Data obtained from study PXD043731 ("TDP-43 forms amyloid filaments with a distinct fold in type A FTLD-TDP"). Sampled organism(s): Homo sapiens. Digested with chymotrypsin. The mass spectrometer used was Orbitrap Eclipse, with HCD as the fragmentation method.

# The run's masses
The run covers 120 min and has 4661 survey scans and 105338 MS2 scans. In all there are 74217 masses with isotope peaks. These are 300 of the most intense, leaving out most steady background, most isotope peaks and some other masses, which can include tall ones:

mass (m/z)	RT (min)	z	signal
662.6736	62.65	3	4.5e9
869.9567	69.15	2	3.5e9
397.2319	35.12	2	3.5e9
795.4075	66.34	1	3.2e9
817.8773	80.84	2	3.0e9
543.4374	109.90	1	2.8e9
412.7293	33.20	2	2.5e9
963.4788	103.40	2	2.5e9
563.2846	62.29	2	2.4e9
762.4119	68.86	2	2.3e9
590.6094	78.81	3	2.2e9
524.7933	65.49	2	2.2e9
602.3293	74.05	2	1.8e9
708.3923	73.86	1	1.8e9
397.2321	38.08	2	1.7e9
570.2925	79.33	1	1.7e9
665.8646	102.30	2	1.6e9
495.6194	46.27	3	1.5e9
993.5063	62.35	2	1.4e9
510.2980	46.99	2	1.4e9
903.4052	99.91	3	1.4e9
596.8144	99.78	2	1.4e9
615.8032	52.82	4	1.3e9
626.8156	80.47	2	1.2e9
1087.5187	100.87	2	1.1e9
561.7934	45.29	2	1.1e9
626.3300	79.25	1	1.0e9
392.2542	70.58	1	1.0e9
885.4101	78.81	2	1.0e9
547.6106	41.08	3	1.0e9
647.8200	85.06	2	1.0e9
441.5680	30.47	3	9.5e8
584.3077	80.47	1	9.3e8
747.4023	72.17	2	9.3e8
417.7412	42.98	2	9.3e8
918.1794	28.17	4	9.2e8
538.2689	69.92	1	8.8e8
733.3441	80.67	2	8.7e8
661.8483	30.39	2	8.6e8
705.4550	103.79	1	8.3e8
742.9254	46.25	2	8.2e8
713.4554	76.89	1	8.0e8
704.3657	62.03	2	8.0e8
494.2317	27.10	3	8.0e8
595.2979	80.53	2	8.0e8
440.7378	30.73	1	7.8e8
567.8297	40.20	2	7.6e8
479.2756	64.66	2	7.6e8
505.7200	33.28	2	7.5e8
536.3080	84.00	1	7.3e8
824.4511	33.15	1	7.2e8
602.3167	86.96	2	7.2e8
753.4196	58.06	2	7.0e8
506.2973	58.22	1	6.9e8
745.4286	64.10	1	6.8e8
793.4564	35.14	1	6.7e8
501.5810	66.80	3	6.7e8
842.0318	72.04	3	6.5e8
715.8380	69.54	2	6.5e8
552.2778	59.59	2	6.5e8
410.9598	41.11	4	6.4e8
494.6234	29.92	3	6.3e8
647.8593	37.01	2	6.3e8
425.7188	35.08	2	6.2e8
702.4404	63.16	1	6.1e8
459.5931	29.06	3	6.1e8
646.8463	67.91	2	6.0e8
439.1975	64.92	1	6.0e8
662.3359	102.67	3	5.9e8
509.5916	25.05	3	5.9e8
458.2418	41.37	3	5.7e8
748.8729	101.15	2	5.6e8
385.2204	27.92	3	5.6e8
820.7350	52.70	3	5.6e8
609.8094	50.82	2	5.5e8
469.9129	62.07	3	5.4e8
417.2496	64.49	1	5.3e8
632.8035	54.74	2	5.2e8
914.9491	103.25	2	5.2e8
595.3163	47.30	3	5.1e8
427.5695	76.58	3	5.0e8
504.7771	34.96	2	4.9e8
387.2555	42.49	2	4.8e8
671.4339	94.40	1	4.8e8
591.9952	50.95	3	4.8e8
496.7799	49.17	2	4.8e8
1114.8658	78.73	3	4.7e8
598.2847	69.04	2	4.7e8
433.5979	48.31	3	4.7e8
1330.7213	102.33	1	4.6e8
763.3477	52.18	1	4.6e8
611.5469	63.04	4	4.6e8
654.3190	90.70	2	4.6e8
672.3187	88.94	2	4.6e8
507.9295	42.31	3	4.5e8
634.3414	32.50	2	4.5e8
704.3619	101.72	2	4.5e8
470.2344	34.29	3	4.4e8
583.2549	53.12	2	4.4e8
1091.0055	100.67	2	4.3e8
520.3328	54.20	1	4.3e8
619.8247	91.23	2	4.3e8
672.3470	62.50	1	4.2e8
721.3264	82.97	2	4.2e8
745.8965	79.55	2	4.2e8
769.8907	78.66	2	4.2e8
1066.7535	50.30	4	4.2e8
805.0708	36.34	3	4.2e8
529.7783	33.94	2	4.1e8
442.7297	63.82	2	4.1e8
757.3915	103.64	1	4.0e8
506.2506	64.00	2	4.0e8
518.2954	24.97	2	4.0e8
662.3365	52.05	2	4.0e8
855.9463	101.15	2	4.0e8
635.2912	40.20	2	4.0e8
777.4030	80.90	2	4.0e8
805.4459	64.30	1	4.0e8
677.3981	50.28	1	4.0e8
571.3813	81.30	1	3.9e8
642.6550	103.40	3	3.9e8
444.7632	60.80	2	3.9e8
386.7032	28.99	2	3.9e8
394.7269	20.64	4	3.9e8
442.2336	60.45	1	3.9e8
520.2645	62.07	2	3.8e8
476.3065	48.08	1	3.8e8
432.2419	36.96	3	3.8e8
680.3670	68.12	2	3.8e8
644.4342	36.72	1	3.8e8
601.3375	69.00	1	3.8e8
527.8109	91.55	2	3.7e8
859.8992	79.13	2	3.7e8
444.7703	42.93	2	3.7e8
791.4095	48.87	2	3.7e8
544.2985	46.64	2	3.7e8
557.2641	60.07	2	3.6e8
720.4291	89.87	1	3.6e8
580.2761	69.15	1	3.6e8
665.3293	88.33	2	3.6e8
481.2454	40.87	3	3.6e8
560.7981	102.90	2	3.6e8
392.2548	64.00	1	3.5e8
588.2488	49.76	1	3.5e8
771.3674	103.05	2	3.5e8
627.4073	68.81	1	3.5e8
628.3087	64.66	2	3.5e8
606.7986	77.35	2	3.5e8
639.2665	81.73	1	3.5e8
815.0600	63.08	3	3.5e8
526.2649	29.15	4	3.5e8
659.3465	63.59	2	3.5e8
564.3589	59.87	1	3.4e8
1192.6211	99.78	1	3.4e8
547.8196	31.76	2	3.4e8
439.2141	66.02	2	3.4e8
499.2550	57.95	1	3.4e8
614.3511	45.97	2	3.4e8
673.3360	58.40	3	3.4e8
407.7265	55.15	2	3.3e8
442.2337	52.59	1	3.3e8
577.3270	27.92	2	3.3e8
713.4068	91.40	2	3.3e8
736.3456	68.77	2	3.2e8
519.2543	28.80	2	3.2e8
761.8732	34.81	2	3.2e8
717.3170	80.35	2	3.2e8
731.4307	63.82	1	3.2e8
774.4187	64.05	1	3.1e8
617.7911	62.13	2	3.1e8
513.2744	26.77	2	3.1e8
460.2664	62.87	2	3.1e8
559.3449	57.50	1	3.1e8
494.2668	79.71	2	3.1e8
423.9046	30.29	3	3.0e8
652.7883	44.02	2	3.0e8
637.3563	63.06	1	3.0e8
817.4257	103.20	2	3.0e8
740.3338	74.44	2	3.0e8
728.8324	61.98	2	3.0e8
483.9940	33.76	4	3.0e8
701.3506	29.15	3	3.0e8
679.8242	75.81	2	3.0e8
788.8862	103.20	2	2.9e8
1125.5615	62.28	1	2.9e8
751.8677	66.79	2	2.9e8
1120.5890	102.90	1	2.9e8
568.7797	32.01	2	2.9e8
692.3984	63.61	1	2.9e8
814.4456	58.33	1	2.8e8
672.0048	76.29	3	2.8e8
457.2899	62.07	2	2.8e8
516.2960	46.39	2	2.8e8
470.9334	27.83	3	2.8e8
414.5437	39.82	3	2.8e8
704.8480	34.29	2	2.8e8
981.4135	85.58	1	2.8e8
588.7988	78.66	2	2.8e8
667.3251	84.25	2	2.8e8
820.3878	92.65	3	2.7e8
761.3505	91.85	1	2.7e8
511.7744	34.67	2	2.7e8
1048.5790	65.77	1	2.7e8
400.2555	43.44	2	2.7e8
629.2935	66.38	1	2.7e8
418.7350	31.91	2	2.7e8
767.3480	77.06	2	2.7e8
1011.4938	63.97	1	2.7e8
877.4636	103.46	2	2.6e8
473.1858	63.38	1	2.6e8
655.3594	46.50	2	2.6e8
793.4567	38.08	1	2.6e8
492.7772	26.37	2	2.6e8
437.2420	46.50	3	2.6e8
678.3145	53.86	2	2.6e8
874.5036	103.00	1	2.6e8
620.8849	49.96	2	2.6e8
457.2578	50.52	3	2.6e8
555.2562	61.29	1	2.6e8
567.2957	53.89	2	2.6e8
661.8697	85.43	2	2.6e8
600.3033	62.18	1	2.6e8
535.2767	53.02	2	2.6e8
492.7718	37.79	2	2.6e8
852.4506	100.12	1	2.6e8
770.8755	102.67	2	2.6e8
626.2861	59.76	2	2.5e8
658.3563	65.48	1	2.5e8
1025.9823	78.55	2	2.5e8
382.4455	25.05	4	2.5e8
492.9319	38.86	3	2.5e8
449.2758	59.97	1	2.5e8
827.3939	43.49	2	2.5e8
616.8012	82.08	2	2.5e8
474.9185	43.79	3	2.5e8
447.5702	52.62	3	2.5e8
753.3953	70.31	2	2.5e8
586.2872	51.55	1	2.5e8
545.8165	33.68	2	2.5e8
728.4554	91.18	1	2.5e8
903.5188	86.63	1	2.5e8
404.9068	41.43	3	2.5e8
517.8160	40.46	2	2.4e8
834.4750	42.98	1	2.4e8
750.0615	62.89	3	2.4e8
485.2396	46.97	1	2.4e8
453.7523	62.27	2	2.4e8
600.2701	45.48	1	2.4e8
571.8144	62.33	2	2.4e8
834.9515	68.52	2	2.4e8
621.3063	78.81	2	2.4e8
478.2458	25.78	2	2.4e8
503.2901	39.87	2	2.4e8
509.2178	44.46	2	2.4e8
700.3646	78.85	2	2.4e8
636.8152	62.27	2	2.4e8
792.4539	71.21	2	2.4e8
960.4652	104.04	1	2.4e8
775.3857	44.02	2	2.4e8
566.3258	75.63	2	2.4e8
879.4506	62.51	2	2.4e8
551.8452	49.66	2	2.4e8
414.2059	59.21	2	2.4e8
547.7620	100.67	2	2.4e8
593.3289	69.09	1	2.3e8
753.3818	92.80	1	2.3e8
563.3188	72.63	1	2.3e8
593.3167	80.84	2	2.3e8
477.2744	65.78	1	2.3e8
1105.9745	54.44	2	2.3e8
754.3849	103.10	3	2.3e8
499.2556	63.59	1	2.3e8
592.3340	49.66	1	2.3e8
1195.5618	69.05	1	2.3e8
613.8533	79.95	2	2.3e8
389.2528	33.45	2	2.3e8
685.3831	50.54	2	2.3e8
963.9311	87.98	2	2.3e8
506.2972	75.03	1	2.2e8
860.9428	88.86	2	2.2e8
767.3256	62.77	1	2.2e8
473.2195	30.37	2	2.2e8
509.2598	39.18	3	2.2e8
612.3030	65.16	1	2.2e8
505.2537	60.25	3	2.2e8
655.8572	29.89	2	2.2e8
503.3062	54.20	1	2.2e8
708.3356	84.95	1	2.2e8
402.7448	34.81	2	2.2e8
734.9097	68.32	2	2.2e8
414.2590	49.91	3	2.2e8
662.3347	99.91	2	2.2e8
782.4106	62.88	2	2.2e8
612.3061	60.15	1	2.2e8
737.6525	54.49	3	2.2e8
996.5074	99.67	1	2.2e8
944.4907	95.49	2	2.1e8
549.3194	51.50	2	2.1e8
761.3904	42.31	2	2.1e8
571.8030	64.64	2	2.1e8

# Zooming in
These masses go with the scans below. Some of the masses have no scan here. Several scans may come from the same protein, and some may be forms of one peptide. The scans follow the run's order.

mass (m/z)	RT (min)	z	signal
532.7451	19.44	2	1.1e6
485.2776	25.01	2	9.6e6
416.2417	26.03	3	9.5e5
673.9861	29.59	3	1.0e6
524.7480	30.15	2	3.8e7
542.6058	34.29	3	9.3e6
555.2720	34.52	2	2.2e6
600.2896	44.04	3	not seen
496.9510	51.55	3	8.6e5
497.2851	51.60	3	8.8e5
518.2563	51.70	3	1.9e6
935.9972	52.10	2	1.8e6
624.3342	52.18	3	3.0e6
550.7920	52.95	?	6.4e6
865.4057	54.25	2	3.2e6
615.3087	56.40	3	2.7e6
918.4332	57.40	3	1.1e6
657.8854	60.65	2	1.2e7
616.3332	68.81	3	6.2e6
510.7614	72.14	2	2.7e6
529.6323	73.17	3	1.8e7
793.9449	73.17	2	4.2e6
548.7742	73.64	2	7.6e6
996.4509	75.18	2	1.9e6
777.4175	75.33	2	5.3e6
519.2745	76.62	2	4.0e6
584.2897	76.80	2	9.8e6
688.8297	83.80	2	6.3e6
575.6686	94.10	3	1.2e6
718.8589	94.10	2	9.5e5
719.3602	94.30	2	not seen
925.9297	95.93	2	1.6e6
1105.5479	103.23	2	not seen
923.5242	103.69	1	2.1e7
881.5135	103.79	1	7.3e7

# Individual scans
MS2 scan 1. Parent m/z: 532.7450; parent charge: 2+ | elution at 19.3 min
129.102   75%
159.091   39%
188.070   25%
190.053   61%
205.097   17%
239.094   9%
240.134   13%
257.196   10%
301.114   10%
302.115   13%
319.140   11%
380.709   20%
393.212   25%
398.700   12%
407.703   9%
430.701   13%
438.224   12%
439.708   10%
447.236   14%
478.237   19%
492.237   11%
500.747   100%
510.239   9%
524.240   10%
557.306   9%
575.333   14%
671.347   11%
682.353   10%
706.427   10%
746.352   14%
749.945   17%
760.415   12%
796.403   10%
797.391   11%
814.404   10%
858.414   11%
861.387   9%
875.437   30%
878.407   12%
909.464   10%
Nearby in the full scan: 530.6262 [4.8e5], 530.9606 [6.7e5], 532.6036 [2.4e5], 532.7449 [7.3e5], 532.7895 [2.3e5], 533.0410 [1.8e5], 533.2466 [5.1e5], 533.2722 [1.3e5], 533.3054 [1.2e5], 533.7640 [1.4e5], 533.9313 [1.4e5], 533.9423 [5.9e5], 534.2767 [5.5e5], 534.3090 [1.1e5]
Rank 1: [Acetyl]-M[Oxidation]DGQKKNW, very high
Source protein: Isoform C of Reticulon-4 (RTN4, Q9NQC3-3)
Marked peaks:
205.097 → y1+ +W
319.140 → y2+ +N
447.236 → y3+ +K
575.333 → y4+ +K
760.415 → y6+ +GQ
380.709 → y6++
875.437 → y7+ +D
438.224 → y7++
190.053 → b1+ +[Acetyl]-M[Oxidation]
746.352 → b6+
430.701 → b7++ +N
302.115 → y2-NH3+
858.414 → y7-NH3+
301.114 → b5-NH3++
682.353 → b6-CH4SO+
500.747 → precursor-CH4SO++
524.240 → precursor-NH3++
257.196 → internal KK
159.091 → immonium W

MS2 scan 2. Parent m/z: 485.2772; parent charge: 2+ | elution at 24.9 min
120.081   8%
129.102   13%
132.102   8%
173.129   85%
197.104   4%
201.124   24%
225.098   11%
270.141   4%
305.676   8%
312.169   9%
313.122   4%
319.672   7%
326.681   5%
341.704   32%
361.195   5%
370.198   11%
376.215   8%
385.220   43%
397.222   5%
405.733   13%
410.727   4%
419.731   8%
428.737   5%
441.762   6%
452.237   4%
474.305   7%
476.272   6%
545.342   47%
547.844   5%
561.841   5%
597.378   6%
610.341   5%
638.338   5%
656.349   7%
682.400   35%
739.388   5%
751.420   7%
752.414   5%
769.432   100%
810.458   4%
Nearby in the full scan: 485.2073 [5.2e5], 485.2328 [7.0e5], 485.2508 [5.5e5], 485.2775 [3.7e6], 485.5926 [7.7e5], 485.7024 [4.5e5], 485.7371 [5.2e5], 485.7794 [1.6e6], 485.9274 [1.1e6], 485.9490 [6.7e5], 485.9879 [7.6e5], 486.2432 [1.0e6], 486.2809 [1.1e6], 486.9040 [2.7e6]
Rank 1: SLSHARSVL, very high
Source protein: D-glutamate cyclase, mitochondrial (DGLUCY, Q7Z3D6)
Marked peaks:
132.102 → y1+ +L
474.305 → y4+ +RSV
545.342 → y5+ +A
682.400 → y6+ +H
341.704 → y6++
769.432 → y7+ +S
385.220 → y7++
441.762 → y8++ +L
201.124 → b2+ +SL
326.681 → b6++
739.388 → b7+ +S
370.198 → b7++
419.731 → b8++ +V
751.420 → y7-H2O+
752.414 → y7-NH3+
376.215 → y7-H2O++
361.195 → b7-H2O++
410.727 → b8-H2O++
173.129 → a2+
476.272 → precursor-H2O++
197.104 → internal SH-CO
225.098 → internal SH
452.237 → internal SHAR

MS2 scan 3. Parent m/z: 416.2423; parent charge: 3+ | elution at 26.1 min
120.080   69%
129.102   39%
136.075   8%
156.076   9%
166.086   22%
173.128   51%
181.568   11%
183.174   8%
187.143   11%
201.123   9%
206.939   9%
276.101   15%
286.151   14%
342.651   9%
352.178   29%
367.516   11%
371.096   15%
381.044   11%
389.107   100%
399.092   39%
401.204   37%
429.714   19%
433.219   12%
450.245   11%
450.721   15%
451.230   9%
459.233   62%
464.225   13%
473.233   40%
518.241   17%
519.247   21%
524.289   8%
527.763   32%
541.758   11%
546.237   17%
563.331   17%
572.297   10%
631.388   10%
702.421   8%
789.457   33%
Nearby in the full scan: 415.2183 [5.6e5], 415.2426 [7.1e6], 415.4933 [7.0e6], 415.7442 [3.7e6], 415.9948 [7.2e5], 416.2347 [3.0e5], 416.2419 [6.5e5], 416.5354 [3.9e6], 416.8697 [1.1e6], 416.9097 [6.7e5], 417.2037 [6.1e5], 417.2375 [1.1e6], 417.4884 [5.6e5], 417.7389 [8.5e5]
Rank 1: SIASVSASQKIR, moderate
Source protein: D-glutamate cyclase, mitochondrial (DGLUCY, Q7Z3D6), if the peptide is right
Marked peaks:
631.388 → y5+
702.421 → y6+ +A
789.457 → y7+ +S
201.123 → b2+ +SI
173.128 → a2+

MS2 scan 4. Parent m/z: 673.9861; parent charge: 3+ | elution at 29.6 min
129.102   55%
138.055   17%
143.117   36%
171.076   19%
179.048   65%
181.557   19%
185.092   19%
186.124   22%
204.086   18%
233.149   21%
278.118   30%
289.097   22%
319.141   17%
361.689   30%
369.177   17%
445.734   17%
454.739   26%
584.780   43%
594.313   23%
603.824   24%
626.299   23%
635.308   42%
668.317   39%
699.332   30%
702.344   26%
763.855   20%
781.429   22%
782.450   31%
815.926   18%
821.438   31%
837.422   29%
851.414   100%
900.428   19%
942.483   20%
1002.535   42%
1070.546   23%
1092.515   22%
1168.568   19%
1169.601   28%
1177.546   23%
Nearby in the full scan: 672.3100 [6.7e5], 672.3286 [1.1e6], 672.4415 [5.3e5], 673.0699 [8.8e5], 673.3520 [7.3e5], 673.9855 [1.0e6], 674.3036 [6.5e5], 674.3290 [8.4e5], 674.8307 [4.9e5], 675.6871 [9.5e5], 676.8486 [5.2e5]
Rank 1: ARAGTHQVSMETQESSSTL, very high
Source protein: A-kinase anchor protein 10, mitochondrial (AKAP10, O43572)
Marked peaks:
233.149 → y2+ +TL
594.313 → b6+
361.689 → b7++ +Q
821.438 → b8+ +V
454.739 → b9++ +S
584.780 → b11++ +ME
635.308 → b12++ +T
699.332 → b13++ +Q
763.855 → b14++ +E
445.734 → b9-H2O++
626.299 → b12-H2O++
668.317 → precursor-NH3+++

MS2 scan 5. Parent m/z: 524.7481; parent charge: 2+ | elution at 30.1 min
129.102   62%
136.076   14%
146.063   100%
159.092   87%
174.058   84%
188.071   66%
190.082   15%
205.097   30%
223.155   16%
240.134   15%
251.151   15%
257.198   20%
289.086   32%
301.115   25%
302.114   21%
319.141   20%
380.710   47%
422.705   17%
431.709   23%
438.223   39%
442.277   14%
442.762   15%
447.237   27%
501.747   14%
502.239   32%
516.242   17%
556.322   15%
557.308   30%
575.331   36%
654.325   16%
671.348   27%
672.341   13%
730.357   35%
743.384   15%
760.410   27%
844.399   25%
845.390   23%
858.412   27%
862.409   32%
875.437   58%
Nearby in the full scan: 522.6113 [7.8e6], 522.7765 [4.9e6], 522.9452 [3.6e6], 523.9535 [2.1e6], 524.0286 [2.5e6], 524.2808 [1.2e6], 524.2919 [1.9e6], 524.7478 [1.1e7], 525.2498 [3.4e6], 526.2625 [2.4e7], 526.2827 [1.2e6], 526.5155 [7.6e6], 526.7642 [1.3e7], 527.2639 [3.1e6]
Relative to scan 1, this peptide measures about 15.99 Da lighter. The peaks in common include that scan's y1+, y2+, y3+, y4+, y6+, y6++, y7+ and y7++. Moved by the same mass, divided by the ion's charge: that scan's b1+ to 174.058, b6+ to 730.357, b7++ to 422.705.
Rank 1: [Acetyl]-MDGQKKNW, very high
Source protein: Isoform C of Reticulon-4 (RTN4, Q9NQC3-3)
Marked peaks:
205.097 → y1+ +W
319.141 → y2+ +N
447.237 → y3+ +K
575.331 → y4+ +K
760.410 → y6+ +GQ
380.710 → y6++
875.437 → y7+ +D
438.223 → y7++
174.058 → b1+ +[Acetyl]-M
289.086 → b2+ +D
730.357 → b6+
844.399 → b7+ +N
422.705 → b7++
302.114 → y2-NH3+
743.384 → y6-NH3+
858.412 → y7-NH3+
146.063 → a1+
257.198 → internal KK
301.115 → internal DGQ
442.277 → internal GQKK
159.092 → immonium W

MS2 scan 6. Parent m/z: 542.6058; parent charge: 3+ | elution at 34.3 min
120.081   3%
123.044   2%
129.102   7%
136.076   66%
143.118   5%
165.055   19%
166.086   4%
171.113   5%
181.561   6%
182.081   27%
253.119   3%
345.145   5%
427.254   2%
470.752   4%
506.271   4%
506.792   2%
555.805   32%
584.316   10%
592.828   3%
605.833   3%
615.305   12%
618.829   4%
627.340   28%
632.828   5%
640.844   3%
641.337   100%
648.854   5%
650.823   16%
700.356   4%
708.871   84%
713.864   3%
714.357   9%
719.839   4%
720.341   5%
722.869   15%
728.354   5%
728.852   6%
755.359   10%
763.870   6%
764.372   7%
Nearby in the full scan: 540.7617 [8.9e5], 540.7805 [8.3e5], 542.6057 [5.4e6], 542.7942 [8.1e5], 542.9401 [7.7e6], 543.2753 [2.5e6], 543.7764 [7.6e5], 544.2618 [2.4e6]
Rank 1: VAIERAGRAADGNYY, very high
Source protein: D-glutamate cyclase, mitochondrial (DGLUCY, Q7Z3D6)
Marked peaks:
182.081 → y1+ +Y
345.145 → y2+ +Y
728.354 → y13++
763.870 → y14++ +A
171.113 → b2+ +VA
427.254 → b8++
555.805 → b11++ +AAD
584.316 → b12++ +G
641.337 → b13++ +N
722.869 → b14++ +Y
719.839 → y13-NH3++
755.359 → y14-NH3++
632.828 → b13-NH3++
713.864 → b14-H2O++
714.357 → b14-NH3++
143.118 → a2+
136.076 → immonium Y
720.341 → y13-NH3++ 13C
728.852 → y13++ 13C
764.372 → y14++ 13C

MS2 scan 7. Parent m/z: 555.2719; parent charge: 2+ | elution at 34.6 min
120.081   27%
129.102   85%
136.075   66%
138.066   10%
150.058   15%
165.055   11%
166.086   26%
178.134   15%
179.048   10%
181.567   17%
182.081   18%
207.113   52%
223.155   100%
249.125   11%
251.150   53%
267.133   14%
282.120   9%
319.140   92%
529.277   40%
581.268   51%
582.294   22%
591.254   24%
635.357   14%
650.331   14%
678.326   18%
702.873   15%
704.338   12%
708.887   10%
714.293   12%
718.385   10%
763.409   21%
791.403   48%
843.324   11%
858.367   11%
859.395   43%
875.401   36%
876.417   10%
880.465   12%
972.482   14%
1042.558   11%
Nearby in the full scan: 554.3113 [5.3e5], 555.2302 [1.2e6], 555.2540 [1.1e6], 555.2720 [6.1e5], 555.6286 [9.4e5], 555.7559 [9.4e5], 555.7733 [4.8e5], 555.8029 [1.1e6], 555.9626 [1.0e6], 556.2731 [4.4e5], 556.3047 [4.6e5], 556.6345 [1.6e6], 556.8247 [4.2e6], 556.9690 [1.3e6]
Rank 1: HISQDPLHY, very high
Source protein: D-glutamate cyclase, mitochondrial (DGLUCY, Q7Z3D6)
Marked peaks:
182.081 → y1+ +Y
319.140 → y2+ +H
529.277 → y4+ +PL
859.395 → y7+ +SQD
972.482 → y8+ +I
251.150 → b2+ +HI
581.268 → b5+ +SQD
678.326 → b6+ +P
791.403 → b7+ +L
223.155 → a2+
763.409 → a7+
136.075 → immonium Y

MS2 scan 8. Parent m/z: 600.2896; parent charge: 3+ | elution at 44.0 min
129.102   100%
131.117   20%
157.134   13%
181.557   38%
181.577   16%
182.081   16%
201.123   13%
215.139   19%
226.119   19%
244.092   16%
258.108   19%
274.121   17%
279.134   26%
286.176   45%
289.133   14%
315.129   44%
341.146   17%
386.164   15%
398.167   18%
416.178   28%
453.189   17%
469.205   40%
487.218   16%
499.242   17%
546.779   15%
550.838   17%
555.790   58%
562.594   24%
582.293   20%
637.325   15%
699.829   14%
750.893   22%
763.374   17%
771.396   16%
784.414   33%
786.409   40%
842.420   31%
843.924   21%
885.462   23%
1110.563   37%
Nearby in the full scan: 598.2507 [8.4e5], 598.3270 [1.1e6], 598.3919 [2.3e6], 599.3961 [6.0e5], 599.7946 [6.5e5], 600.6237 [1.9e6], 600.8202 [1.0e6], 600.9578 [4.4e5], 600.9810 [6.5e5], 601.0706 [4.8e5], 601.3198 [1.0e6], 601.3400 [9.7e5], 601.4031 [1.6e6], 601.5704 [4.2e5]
Rank 1: LC[Carbamidomethyl]KN[Deamidated]GDPQTPRFDHL, moderate
Source protein: D-glutamate cyclase, mitochondrial (DGLUCY, Q7Z3D6), if the peptide is right
Marked peaks:
784.414 → y6+
885.462 → y7+ +T
1110.563 → y9+ +PQ
555.790 → y9++
763.374 → y13++
562.594 → y14+++ +C[Carbamidomethyl]
274.121 → b2+ +LC[Carbamidomethyl]
546.779 → y9-H2O++
499.242 → b4-H2O+
699.829 → b12-NH3++
341.146 → internal DPQ
398.167 → internal GDPQ
416.178 → internal KN[Deamidated]GD

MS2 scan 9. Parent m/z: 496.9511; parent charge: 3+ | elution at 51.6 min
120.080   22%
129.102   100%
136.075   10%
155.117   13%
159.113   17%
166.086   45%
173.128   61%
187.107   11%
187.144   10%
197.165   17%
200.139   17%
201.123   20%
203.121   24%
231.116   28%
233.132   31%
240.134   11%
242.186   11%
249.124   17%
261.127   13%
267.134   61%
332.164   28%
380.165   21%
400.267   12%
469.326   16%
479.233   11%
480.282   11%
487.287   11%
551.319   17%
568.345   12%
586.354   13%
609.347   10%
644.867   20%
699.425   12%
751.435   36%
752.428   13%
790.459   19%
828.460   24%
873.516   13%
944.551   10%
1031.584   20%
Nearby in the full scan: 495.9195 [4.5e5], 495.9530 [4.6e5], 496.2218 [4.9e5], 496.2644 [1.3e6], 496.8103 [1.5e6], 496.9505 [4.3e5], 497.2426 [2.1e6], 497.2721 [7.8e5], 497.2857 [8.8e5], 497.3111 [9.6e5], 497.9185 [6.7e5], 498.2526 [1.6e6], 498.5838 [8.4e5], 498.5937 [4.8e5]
Rank 1: SIASVSASQKIREL, high
Source protein: D-glutamate cyclase, mitochondrial (DGLUCY, Q7Z3D6)
Marked peaks:
873.516 → y7+
944.551 → y8+ +A
1031.584 → y9+ +S
609.347 → y11++ +SV
644.867 → y12++ +A
201.123 → b2+ +SI
173.128 → a2+

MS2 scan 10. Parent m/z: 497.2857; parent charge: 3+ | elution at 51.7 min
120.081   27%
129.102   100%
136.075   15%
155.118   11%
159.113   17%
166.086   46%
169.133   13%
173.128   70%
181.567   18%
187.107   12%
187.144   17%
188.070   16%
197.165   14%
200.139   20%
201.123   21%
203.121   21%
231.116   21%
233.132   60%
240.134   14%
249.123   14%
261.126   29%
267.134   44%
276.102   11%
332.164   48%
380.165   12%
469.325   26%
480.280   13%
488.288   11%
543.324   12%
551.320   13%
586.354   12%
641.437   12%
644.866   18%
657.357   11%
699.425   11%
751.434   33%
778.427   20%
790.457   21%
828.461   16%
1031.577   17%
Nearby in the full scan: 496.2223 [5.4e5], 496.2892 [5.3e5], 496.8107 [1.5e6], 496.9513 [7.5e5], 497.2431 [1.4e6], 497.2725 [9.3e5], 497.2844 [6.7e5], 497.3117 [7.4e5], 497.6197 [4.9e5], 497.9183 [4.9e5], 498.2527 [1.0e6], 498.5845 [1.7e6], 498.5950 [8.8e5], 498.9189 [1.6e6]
Rank 1: SIASVSASQKIREL selected as M+1, very low
Source protein: D-glutamate cyclase, mitochondrial (DGLUCY, Q7Z3D6), if the peptide is right
Marked peaks:
1031.577 → y9+
644.866 → y12++ +ASV
201.123 → b2+ +SI
173.128 → a2+

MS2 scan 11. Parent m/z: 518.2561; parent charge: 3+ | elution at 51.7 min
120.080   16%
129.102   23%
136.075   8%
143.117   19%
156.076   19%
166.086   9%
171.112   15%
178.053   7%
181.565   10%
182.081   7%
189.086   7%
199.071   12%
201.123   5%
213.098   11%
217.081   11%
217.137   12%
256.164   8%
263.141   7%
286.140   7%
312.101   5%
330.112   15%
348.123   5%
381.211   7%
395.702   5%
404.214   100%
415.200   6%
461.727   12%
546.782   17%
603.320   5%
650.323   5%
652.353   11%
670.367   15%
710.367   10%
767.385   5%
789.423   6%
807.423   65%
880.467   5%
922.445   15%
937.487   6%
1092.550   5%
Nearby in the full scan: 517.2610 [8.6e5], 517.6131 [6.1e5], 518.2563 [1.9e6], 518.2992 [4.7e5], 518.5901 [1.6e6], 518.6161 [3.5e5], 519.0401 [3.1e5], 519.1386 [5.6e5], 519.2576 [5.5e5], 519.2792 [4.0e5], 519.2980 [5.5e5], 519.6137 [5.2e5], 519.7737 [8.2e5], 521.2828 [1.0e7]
Rank 1: ESMIGIDPGNRGIGH, very high
Source protein: D-glutamate cyclase, mitochondrial (DGLUCY, Q7Z3D6)
Marked peaks:
156.076 → y1+ +H
213.098 → y2+ +G
710.367 → y7+
807.423 → y8+ +P
404.214 → y8++
922.445 → y9+ +D
461.727 → y9++
1092.550 → y11+ +GI
546.782 → y11++
603.320 → y12++ +I
217.081 → b2+ +ES
348.123 → b3+ +M
395.702 → y8-NH3++
199.071 → b2-H2O+
330.112 → b3-H2O+
189.086 → a2+
143.117 → internal IG-CO
171.112 → internal IG
286.140 → internal GID

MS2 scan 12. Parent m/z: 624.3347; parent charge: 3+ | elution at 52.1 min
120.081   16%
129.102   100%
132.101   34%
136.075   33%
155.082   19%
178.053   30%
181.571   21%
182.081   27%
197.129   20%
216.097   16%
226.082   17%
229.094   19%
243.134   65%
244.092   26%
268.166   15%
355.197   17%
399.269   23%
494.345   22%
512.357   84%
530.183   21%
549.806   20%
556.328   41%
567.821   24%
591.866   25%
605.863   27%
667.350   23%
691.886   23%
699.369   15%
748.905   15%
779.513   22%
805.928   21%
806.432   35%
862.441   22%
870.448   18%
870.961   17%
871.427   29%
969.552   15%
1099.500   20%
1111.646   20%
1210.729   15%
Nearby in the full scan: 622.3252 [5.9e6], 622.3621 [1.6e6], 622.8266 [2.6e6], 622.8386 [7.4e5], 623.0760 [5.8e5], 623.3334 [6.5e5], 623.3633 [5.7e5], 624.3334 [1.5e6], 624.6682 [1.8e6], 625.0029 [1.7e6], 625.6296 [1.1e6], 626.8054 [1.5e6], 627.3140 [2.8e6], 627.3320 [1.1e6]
Rank 1: AAKKIPGISSTGVGDGGNEL, high
Source protein: D-glutamate cyclase, mitochondrial (DGLUCY, Q7Z3D6)
Marked peaks:
132.101 → y1+ +L
399.269 → b4+
512.357 → b5+ +I
779.513 → b8+ +PGI
1111.646 → b12+
556.328 → b12++
1210.729 → b13+ +V
605.863 → b13++
691.886 → b15++ +GD
748.905 → b17++ +GG
805.928 → b18++ +N
870.448 → b19++ +E
243.134 → y2-H2O+
494.345 → b5-H2O+
155.082 → internal PG
216.097 → internal NE-CO
226.082 → internal NE-H2O
229.094 → internal GGN
244.092 → internal NE
268.166 → internal IPG
355.197 → internal PGIS
806.432 → b18++ 13C

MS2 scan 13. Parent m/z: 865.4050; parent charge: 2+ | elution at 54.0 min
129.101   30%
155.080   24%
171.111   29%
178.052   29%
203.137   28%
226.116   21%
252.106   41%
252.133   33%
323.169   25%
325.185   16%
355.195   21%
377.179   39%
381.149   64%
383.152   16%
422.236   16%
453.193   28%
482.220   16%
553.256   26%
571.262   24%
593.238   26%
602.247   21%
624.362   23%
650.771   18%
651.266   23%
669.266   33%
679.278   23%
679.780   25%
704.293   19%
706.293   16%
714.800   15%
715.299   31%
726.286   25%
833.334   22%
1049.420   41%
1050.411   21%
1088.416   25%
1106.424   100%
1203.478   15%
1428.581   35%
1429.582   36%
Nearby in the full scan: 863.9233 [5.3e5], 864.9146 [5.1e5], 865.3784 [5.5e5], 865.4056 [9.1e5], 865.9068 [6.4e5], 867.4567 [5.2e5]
Rank 1: NHEPPEETDGPPGAVAL, very high
Source protein: D-glutamate cyclase, mitochondrial (DGLUCY, Q7Z3D6)
Marked peaks:
203.137 → y2+ +AL
624.362 → y7+
252.106 → b2+ +NH
381.149 → b3+ +E
704.293 → b6+ +PPE
833.334 → b7+ +E
1049.420 → b9+ +TD
1106.424 → b10+ +G
1203.478 → b11+ +P
602.247 → b11++
650.771 → b12++ +P
679.278 → b13++ +G
1428.581 → b14+ +A
714.800 → b14++
1088.416 → b10-H2O+
593.238 → b11-H2O++
706.293 → b14-NH3++
155.080 → internal GP
171.111 → internal AV
226.116 → internal PGA
252.133 → internal GPP
323.169 → internal PPGA
325.185 → internal PGAV
422.236 → internal PPGAV
453.193 → internal EPPE
669.266 → internal PPEETD
679.780 → b13++ 13C
1429.582 → b14+ 13C

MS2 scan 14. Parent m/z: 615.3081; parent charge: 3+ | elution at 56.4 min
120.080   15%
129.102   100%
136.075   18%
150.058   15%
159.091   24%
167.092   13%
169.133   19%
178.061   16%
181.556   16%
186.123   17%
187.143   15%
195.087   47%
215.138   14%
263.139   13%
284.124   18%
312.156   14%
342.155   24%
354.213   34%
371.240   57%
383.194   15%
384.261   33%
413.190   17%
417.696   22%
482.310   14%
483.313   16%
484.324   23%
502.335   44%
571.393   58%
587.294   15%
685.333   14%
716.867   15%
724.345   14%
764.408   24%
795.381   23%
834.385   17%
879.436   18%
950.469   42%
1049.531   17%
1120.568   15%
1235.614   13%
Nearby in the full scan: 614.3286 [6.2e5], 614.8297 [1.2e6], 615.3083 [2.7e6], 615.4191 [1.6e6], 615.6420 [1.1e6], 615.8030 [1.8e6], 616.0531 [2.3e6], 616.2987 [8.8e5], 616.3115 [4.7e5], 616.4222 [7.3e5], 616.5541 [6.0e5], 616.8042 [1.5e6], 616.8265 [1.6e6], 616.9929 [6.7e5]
Rank 1: GHFAPVDAVADQRAKDF, very high
Source protein: Ribosomal oxygenase 1 (RIOX1, Q9H6W3)
Marked peaks:
764.408 → y6+
879.436 → y7+ +D
950.469 → y8+ +A
1049.531 → y9+ +V
1120.568 → y10+ +A
1235.614 → y11+ +D
195.087 → b2+ +GH
342.155 → b3+ +F
413.190 → b4+ +A
724.345 → b7+ +PVD
795.381 → b8+ +A
167.092 → a2+
312.156 → internal PVD
383.194 → internal APVD
120.080 → immonium F

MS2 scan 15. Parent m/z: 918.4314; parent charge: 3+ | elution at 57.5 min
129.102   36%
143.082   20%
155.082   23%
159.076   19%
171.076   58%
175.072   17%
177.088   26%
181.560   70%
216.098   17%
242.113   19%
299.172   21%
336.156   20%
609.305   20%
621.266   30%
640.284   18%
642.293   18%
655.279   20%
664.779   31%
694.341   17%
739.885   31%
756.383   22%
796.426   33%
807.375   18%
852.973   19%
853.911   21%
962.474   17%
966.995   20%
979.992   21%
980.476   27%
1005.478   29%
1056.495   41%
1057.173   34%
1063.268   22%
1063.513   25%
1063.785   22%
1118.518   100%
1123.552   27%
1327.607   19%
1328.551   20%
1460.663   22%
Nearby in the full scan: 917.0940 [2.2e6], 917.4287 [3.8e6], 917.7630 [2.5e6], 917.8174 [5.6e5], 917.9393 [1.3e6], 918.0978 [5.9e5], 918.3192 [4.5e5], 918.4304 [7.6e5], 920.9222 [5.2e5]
Rank 1: no reliable match

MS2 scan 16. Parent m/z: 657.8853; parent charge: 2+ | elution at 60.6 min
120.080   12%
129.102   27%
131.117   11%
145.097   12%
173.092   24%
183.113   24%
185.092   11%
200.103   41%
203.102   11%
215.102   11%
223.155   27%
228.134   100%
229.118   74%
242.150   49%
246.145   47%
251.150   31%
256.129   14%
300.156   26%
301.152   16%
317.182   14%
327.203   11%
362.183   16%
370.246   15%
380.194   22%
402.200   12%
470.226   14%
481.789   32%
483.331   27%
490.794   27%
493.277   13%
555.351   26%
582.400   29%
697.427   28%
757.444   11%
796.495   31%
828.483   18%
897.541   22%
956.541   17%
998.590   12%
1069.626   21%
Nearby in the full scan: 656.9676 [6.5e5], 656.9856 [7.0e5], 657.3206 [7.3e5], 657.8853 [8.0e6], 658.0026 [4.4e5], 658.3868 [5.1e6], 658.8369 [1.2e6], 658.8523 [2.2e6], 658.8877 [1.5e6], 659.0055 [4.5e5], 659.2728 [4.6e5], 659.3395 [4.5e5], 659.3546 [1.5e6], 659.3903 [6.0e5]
Rank 1: IQKLVDVTTAQV, very high
Source protein: D-glutamate cyclase, mitochondrial (DGLUCY, Q7Z3D6)
Marked peaks:
246.145 → y2+ +QV
317.182 → y3+ +A
242.150 → b2+ +IQ
370.246 → b3+ +K
483.331 → b4+ +L
582.400 → b5+ +V
697.427 → b6+ +D
796.495 → b7+ +V
897.541 → b8+ +T
998.590 → b9+ +T
1069.626 → b10+ +A
228.134 → y2-H2O+
229.118 → y2-NH3+
300.156 → y3-NH3+
490.794 → b9-H2O++
145.097 → internal TA-CO
173.092 → internal TA
185.092 → internal TT-H2O
200.103 → internal AQ
203.102 → internal TT
215.102 → internal VD
301.152 → internal TAQ
402.200 → internal TTAQ

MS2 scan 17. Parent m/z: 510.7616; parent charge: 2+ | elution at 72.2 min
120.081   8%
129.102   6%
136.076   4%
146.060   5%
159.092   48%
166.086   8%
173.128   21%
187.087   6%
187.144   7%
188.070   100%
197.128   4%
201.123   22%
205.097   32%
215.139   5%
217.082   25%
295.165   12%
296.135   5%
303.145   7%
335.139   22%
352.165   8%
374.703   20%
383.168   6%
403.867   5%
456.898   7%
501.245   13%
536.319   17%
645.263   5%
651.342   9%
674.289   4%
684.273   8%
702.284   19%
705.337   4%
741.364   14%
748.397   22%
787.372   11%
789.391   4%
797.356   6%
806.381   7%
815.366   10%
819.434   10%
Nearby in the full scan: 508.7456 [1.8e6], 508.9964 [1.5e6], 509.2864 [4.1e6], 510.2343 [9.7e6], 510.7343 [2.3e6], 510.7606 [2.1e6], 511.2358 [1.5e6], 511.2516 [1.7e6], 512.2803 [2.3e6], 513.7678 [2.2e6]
Rank 1: ITTGFPTHF, high
Source protein: D-glutamate cyclase, mitochondrial (DGLUCY, Q7Z3D6)
Marked peaks:
166.086 → y1+ +F
303.145 → y2+ +H
501.245 → y4+ +PT
705.337 → y6+ +GF
806.381 → y7+ +T
215.139 → b2+ +IT
197.128 → b2-H2O+
187.144 → a2+
120.081 → immonium F
Probably co-isolated: SLAPDTRLF/2 at m/z 510.28, with b2+ 201.123, y4+ 536.319, y5+ 651.342, y6+ 748.397, y7+ 819.434

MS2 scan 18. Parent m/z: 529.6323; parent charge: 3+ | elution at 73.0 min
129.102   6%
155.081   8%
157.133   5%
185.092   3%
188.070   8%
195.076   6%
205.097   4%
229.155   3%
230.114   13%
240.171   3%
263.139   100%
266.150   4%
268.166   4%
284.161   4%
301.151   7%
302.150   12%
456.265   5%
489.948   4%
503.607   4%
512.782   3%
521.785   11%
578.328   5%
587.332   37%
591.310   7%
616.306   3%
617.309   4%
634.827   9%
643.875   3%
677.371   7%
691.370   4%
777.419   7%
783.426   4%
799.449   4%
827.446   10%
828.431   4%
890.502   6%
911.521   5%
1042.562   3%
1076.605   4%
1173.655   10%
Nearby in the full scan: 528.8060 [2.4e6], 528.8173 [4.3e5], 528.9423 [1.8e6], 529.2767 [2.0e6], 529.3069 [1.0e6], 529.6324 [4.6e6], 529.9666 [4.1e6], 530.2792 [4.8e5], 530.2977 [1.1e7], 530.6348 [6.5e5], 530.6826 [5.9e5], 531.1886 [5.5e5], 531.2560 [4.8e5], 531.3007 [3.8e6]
Rank 1: TQALPSVIKEEKML, very high
Source protein: D-glutamate cyclase, mitochondrial (DGLUCY, Q7Z3D6)
Marked peaks:
777.419 → y6+
890.502 → y7+ +I
1076.605 → y9+ +SV
1173.655 → y10+ +P
587.332 → y10++
643.875 → y11++ +L
230.114 → b2+ +TQ
301.151 → b3+ +A
578.328 → y10-H2O++
185.092 → internal PS
266.150 → internal PSV-H2O
284.161 → internal PSV

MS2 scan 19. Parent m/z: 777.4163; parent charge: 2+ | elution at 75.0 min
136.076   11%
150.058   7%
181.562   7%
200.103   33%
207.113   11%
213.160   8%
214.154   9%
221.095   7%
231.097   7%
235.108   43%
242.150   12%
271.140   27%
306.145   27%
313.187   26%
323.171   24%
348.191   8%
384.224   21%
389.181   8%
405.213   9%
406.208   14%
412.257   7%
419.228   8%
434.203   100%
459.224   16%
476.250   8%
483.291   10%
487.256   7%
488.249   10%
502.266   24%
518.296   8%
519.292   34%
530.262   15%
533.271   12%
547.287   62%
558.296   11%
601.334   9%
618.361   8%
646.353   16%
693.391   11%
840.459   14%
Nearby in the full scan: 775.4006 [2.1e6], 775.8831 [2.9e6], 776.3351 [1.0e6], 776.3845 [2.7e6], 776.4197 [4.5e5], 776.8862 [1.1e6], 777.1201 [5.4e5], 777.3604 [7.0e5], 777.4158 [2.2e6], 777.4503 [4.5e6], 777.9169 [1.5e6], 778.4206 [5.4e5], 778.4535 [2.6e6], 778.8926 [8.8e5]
Rank 1: AYVAAAVLC[Carbamidomethyl]YINLL, low
Marked peaks:
235.108 → b2+ +AY
405.213 → b4+ +VA
476.250 → b5+ +A
547.287 → b6+ +A
646.353 → b7+ +V
207.113 → a2+
519.292 → a6+
618.361 → a7+
242.150 → internal VAA
313.187 → internal VAAA
136.076 → immonium Y

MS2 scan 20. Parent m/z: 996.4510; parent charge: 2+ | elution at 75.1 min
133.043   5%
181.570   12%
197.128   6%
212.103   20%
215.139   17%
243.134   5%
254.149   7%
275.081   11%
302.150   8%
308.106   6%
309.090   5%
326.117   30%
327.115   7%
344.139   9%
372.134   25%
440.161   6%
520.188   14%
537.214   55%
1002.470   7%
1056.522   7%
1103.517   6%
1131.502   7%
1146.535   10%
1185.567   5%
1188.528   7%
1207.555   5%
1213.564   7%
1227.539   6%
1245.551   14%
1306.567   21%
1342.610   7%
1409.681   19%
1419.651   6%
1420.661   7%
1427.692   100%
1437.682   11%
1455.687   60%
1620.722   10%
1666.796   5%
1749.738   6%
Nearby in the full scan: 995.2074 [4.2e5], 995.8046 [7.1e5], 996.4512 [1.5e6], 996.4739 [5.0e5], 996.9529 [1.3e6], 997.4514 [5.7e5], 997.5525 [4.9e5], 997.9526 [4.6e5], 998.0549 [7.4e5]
Rank 1: EIESNIC[Carbamidomethyl]REGGPLPNC[Carbamidomethyl]F, very high
Source protein: A-kinase anchor protein 10, mitochondrial (AKAP10, O43572)
Marked peaks:
326.117 → y2+ +C[Carbamidomethyl]F
440.161 → y3+ +N
537.214 → y4+ +P
1146.535 → y10+
1306.567 → y11+ +C[Carbamidomethyl]
1419.651 → y12+ +I
1620.722 → y14+ +SN
243.134 → b2+ +EI
1002.470 → b8+
1131.502 → b9+ +E
1188.528 → b10+ +G
1245.551 → b11+ +G
1342.610 → b12+ +P
1455.687 → b13+ +L
1666.796 → b15+ +PN
308.106 → y2-H2O+
520.188 → y4-NH3+
1227.539 → b11-H2O+
1437.682 → b13-H2O+
215.139 → a2+
1103.517 → a9+
1427.692 → a13+
212.103 → internal PN
275.081 → internal NC[Carbamidomethyl]
372.134 → internal PNC[Carbamidomethyl]
133.043 → immonium C(cam)
1420.661 → y12+ 13C

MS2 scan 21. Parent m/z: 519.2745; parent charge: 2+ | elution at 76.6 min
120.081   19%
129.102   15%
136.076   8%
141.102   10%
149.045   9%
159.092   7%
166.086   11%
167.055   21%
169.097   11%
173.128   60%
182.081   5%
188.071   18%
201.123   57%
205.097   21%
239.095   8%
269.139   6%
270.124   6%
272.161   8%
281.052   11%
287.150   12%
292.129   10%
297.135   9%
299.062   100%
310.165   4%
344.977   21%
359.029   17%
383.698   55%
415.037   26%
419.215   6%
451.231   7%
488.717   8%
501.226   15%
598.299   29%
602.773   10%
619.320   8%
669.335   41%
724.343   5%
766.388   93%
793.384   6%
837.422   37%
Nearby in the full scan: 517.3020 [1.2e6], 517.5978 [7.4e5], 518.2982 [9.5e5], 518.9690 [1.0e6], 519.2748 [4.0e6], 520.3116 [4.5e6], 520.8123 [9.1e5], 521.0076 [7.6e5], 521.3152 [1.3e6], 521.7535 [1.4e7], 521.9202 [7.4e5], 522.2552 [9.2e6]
Rank 1: SLAPAFERF, very high
Source protein: D-glutamate cyclase, mitochondrial (DGLUCY, Q7Z3D6)
Marked peaks:
166.086 → y1+ +F
451.231 → y3+ +ER
598.299 → y4+ +F
669.335 → y5+ +A
766.388 → y6+ +P
383.698 → y6++
837.422 → y7+ +A
419.215 → y7++
201.123 → b2+ +SL
272.161 → b3+ +A
173.128 → a2+
141.102 → internal AP-CO
169.097 → internal AP
120.081 → immonium F

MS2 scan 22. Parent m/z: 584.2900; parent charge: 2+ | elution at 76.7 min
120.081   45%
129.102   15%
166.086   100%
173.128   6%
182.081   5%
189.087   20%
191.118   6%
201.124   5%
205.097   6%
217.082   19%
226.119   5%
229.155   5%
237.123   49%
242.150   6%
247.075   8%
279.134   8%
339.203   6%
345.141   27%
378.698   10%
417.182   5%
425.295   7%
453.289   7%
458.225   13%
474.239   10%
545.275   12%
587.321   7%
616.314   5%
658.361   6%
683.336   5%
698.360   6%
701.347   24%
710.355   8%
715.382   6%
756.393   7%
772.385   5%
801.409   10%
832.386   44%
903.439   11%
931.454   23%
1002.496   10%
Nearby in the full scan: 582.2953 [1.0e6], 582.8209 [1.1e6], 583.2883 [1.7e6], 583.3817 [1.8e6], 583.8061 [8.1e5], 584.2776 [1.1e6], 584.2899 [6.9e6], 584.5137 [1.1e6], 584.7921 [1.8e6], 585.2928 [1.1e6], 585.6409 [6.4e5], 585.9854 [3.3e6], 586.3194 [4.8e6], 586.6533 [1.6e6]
Rank 1: SEQLKDMVAF, very high
Source protein: D-glutamate cyclase, mitochondrial (DGLUCY, Q7Z3D6)
Marked peaks:
166.086 → y1+ +F
237.123 → y2+ +A
710.355 → y6+
217.082 → b2+ +SE
345.141 → b3+ +Q
458.225 → b4+ +L
701.347 → b6+ +KD
832.386 → b7+ +M
931.454 → b8+ +V
1002.496 → b9+ +A
683.336 → b6-H2O+
189.087 → a2+
242.150 → internal QL
247.075 → internal DM
417.182 → internal DMVA
474.239 → internal KDMV
120.081 → immonium F

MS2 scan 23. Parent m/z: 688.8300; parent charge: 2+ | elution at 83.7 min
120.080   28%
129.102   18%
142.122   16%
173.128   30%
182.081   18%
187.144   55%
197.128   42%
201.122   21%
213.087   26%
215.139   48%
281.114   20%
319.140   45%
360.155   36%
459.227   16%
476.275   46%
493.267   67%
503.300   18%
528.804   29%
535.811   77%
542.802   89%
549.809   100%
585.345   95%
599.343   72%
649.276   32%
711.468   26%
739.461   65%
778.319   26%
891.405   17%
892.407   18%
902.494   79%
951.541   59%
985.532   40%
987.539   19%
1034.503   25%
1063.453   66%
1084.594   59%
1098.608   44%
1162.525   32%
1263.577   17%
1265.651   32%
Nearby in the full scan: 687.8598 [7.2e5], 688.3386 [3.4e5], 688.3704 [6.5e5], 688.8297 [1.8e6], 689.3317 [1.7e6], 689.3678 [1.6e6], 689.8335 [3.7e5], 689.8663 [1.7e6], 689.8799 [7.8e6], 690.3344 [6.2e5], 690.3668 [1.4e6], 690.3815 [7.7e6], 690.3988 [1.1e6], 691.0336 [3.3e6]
Rank 1: ITVGDLEGC[Carbamidomethyl]IHY, very high
Source protein: TRAF2 and NCK-interacting protein kinase (TNIK, Q9UKE5)
Marked peaks:
182.081 → y1+ +Y
319.140 → y2+ +H
649.276 → y5+ +GC[Carbamidomethyl]I
778.319 → y6+ +E
891.405 → y7+ +L
1063.453 → y9+ +GD
1162.525 → y10+ +V
1263.577 → y11+ +T
215.139 → b2+ +IT
599.343 → b6+
197.128 → b2-H2O+
187.144 → a2+
892.407 → y7+ 13C

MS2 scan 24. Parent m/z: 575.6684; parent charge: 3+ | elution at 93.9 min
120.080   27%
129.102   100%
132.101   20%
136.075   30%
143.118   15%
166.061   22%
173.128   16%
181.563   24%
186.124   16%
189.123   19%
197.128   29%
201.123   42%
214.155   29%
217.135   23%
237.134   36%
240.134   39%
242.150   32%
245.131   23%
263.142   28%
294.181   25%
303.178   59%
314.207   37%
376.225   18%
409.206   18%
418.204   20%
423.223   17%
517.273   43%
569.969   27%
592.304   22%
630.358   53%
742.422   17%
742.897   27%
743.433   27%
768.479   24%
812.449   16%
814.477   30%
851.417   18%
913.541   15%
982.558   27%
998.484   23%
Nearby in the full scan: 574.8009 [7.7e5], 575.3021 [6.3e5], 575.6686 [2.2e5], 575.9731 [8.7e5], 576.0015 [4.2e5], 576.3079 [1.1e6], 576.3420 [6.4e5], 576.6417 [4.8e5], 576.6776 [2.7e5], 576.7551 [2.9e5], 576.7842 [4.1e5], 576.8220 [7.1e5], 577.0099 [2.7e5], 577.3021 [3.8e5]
Rank 1: LQALEKEVAIIVDQR, very high
Source protein: D-glutamate cyclase, mitochondrial (DGLUCY, Q7Z3D6)
Marked peaks:
303.178 → y2+ +QR
418.204 → y3+ +D
517.273 → y4+ +V
630.358 → y5+ +I
743.433 → y6+ +I
814.477 → y7+ +A
913.541 → y8+ +V
742.422 → y13++
242.150 → b2+ +LQ
812.449 → b7+
982.558 → b9+ +VA
214.155 → a2+

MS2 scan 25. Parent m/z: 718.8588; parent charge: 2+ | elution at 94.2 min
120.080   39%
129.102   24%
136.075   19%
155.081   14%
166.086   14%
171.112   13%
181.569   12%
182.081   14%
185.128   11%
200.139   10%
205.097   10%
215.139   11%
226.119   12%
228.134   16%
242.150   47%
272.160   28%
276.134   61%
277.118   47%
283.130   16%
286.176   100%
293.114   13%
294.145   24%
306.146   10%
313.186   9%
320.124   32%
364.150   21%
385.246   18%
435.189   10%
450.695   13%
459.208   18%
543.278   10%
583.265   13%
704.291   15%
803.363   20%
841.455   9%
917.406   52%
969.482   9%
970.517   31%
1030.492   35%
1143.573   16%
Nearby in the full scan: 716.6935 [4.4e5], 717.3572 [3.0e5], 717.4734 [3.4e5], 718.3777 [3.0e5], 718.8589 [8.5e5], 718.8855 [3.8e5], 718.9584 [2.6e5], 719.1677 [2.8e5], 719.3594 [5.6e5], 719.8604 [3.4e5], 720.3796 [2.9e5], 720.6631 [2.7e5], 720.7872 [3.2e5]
Rank 1: MEKEDAVNILQF, very high
Source protein: A-kinase anchor protein 10, mitochondrial (AKAP10, O43572)
Marked peaks:
166.086 → y1+ +F
294.145 → y2+ +Q
704.291 → b6+
803.363 → b7+ +V
917.406 → b8+ +N
459.208 → b8++
1030.492 → b9+ +I
1143.573 → b10+ +L
276.134 → y2-H2O+
277.118 → y2-NH3+
450.695 → b8-NH3++
120.080 → immonium F

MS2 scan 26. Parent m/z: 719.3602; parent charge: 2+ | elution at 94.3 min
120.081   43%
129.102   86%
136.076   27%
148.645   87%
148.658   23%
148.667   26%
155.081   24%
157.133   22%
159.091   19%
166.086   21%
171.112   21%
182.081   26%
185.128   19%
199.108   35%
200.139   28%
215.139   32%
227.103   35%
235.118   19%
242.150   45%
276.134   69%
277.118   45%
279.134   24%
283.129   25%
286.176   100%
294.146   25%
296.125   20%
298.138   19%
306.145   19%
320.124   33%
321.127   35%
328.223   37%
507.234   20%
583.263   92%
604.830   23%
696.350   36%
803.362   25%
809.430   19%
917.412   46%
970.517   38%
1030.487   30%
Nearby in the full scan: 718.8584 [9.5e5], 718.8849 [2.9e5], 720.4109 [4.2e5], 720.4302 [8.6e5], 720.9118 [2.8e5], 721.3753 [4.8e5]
Rank 1: MEKEDAVNILQF selected as M+1, high
Source protein: A-kinase anchor protein 10, mitochondrial (AKAP10, O43572)
Marked peaks:
166.086 → y1+ +F
294.146 → y2+ +Q
803.362 → b7+
917.412 → b8+ +N
1030.487 → b9+ +I
276.134 → y2-H2O+
277.118 → y2-NH3+
507.234 → b9-NH3++
120.081 → immonium F

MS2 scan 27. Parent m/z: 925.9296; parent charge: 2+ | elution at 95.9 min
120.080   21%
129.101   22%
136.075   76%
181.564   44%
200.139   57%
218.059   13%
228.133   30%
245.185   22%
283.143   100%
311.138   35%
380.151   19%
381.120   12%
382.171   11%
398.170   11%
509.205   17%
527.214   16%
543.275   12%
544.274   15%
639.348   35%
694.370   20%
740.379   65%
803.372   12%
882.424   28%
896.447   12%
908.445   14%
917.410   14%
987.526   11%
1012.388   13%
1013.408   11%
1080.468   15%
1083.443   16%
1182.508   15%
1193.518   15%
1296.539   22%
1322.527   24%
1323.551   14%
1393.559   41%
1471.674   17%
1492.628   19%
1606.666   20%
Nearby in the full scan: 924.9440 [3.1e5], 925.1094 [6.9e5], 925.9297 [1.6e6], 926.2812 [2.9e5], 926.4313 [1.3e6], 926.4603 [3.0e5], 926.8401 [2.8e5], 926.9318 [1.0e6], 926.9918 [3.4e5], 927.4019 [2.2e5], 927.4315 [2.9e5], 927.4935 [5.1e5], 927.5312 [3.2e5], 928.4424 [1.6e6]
Rank 1: YFSEYMEKEDAVNIL, very high
Source protein: A-kinase anchor protein 10, mitochondrial (AKAP10, O43572)
Marked peaks:
245.185 → y2+ +IL
311.138 → b2+ +YF
398.170 → b3+ +S
527.214 → b4+ +E
1322.527 → b10+
1393.559 → b11+ +A
1492.628 → b12+ +V
1606.666 → b13+ +N
509.205 → b4-H2O+
283.143 → a2+
917.410 → precursor-NH3++
200.139 → internal NI-CO
228.133 → internal NI
120.080 → immonium F
136.075 → immonium Y

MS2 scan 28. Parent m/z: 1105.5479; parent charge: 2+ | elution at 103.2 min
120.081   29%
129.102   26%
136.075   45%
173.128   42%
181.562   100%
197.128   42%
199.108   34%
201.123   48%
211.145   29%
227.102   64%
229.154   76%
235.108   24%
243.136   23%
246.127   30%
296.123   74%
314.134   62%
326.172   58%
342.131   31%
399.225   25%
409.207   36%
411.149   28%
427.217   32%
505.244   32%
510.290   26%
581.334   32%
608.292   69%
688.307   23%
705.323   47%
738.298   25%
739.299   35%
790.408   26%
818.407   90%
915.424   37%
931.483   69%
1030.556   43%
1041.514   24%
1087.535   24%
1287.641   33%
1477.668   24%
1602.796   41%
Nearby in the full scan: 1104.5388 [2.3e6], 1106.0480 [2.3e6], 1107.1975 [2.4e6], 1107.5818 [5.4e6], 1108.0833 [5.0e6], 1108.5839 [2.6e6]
Rank 1: KNFDEAIIVDAASLDPESLY, high
Source protein: A-kinase anchor protein 10, mitochondrial (AKAP10, O43572)
Marked peaks:
608.292 → y5+
505.244 → b4+
705.323 → b6+ +EA
818.407 → b7+ +I
931.483 → b8+ +I
1030.556 → b9+ +V
1287.641 → b12+ +DAA
1602.796 → b15+ +SLD
688.307 → b6-NH3+
790.408 → a7+
296.123 → internal PES-H2O
314.134 → internal PES
326.172 → internal LDP
342.131 → internal DPE
399.225 → internal IVDA
427.217 → internal PESL
120.081 → immonium F
136.075 → immonium Y

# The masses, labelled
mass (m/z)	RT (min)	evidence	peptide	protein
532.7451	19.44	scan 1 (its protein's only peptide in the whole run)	[Acetyl]-M[Oxidation]DGQKKNW	RTN4 (rests on one peptide)
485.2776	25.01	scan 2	SLSHARSVL	DGLUCY
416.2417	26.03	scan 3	SIASVSASQKIR (uncertain)	DGLUCY, if the peptide is right
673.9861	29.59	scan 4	ARAGTHQVSMETQESSSTL	AKAP10
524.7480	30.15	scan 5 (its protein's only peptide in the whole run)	[Acetyl]-MDGQKKNW	RTN4 (rests on one peptide)
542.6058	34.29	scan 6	VAIERAGRAADGNYY	DGLUCY
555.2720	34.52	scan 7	HISQDPLHY	DGLUCY
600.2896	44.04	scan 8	LC[Carbamidomethyl]KN[Deamidated]GDPQTPRFDHL (uncertain)	DGLUCY, if the peptide is right
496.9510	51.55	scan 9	SIASVSASQKIREL	DGLUCY
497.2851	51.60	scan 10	SIASVSASQKIREL selected as M+1 (only a guess)	DGLUCY, if the peptide is right
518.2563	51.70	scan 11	ESMIGIDPGNRGIGH	DGLUCY
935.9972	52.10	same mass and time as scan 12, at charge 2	AAKKIPGISSTGVGDGGNEL	DGLUCY
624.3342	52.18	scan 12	AAKKIPGISSTGVGDGGNEL	DGLUCY
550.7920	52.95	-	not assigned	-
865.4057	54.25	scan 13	NHEPPEETDGPPGAVAL	DGLUCY
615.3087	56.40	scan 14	GHFAPVDAVADQRAKDF	RIOX1
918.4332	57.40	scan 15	not assigned	-
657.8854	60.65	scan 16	IQKLVDVTTAQV	DGLUCY
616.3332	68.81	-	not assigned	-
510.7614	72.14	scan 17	ITTGFPTHF	DGLUCY
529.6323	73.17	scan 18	TQALPSVIKEEKML	DGLUCY
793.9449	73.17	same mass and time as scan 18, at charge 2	TQALPSVIKEEKML	DGLUCY
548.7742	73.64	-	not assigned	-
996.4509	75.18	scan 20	EIESNIC[Carbamidomethyl]REGGPLPNC[Carbamidomethyl]F	AKAP10
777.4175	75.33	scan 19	AYVAAAVLC[Carbamidomethyl]YINLL (only a guess)	-
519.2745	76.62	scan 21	SLAPAFERF	DGLUCY
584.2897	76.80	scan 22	SEQLKDMVAF	DGLUCY
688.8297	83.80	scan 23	ITVGDLEGC[Carbamidomethyl]IHY	TNIK
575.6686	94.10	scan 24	LQALEKEVAIIVDQR	DGLUCY
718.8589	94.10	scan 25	MEKEDAVNILQF	AKAP10
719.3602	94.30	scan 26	MEKEDAVNILQF selected as M+1	AKAP10
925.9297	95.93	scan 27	YFSEYMEKEDAVNIL	AKAP10
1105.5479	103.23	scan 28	KNFDEAIIVDAASLDPESLY	AKAP10
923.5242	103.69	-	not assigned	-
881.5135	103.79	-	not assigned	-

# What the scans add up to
- Scans 2, 6, 7, 9, 11, 12, 13, 16, 17, 18, 21, 22 and 24: 13 peptides of D-glutamate cyclase, mitochondrial (DGLUCY, Q7Z3D6). These scans cover residues 47-55, 111-120, 276-313, 326-360, 364-378, 432-446, 466-485, 559-572 and 605-616 of its 616 residues. Scans 3, 8 and 10 may belong here too.
- Scans 4, 20, 25, 26, 27 and 28: 5 peptides of A-kinase anchor protein 10, mitochondrial (AKAP10, O43572). These scans cover residues 253-271, 392-408, 460-476 and 559-578 of its 662 residues.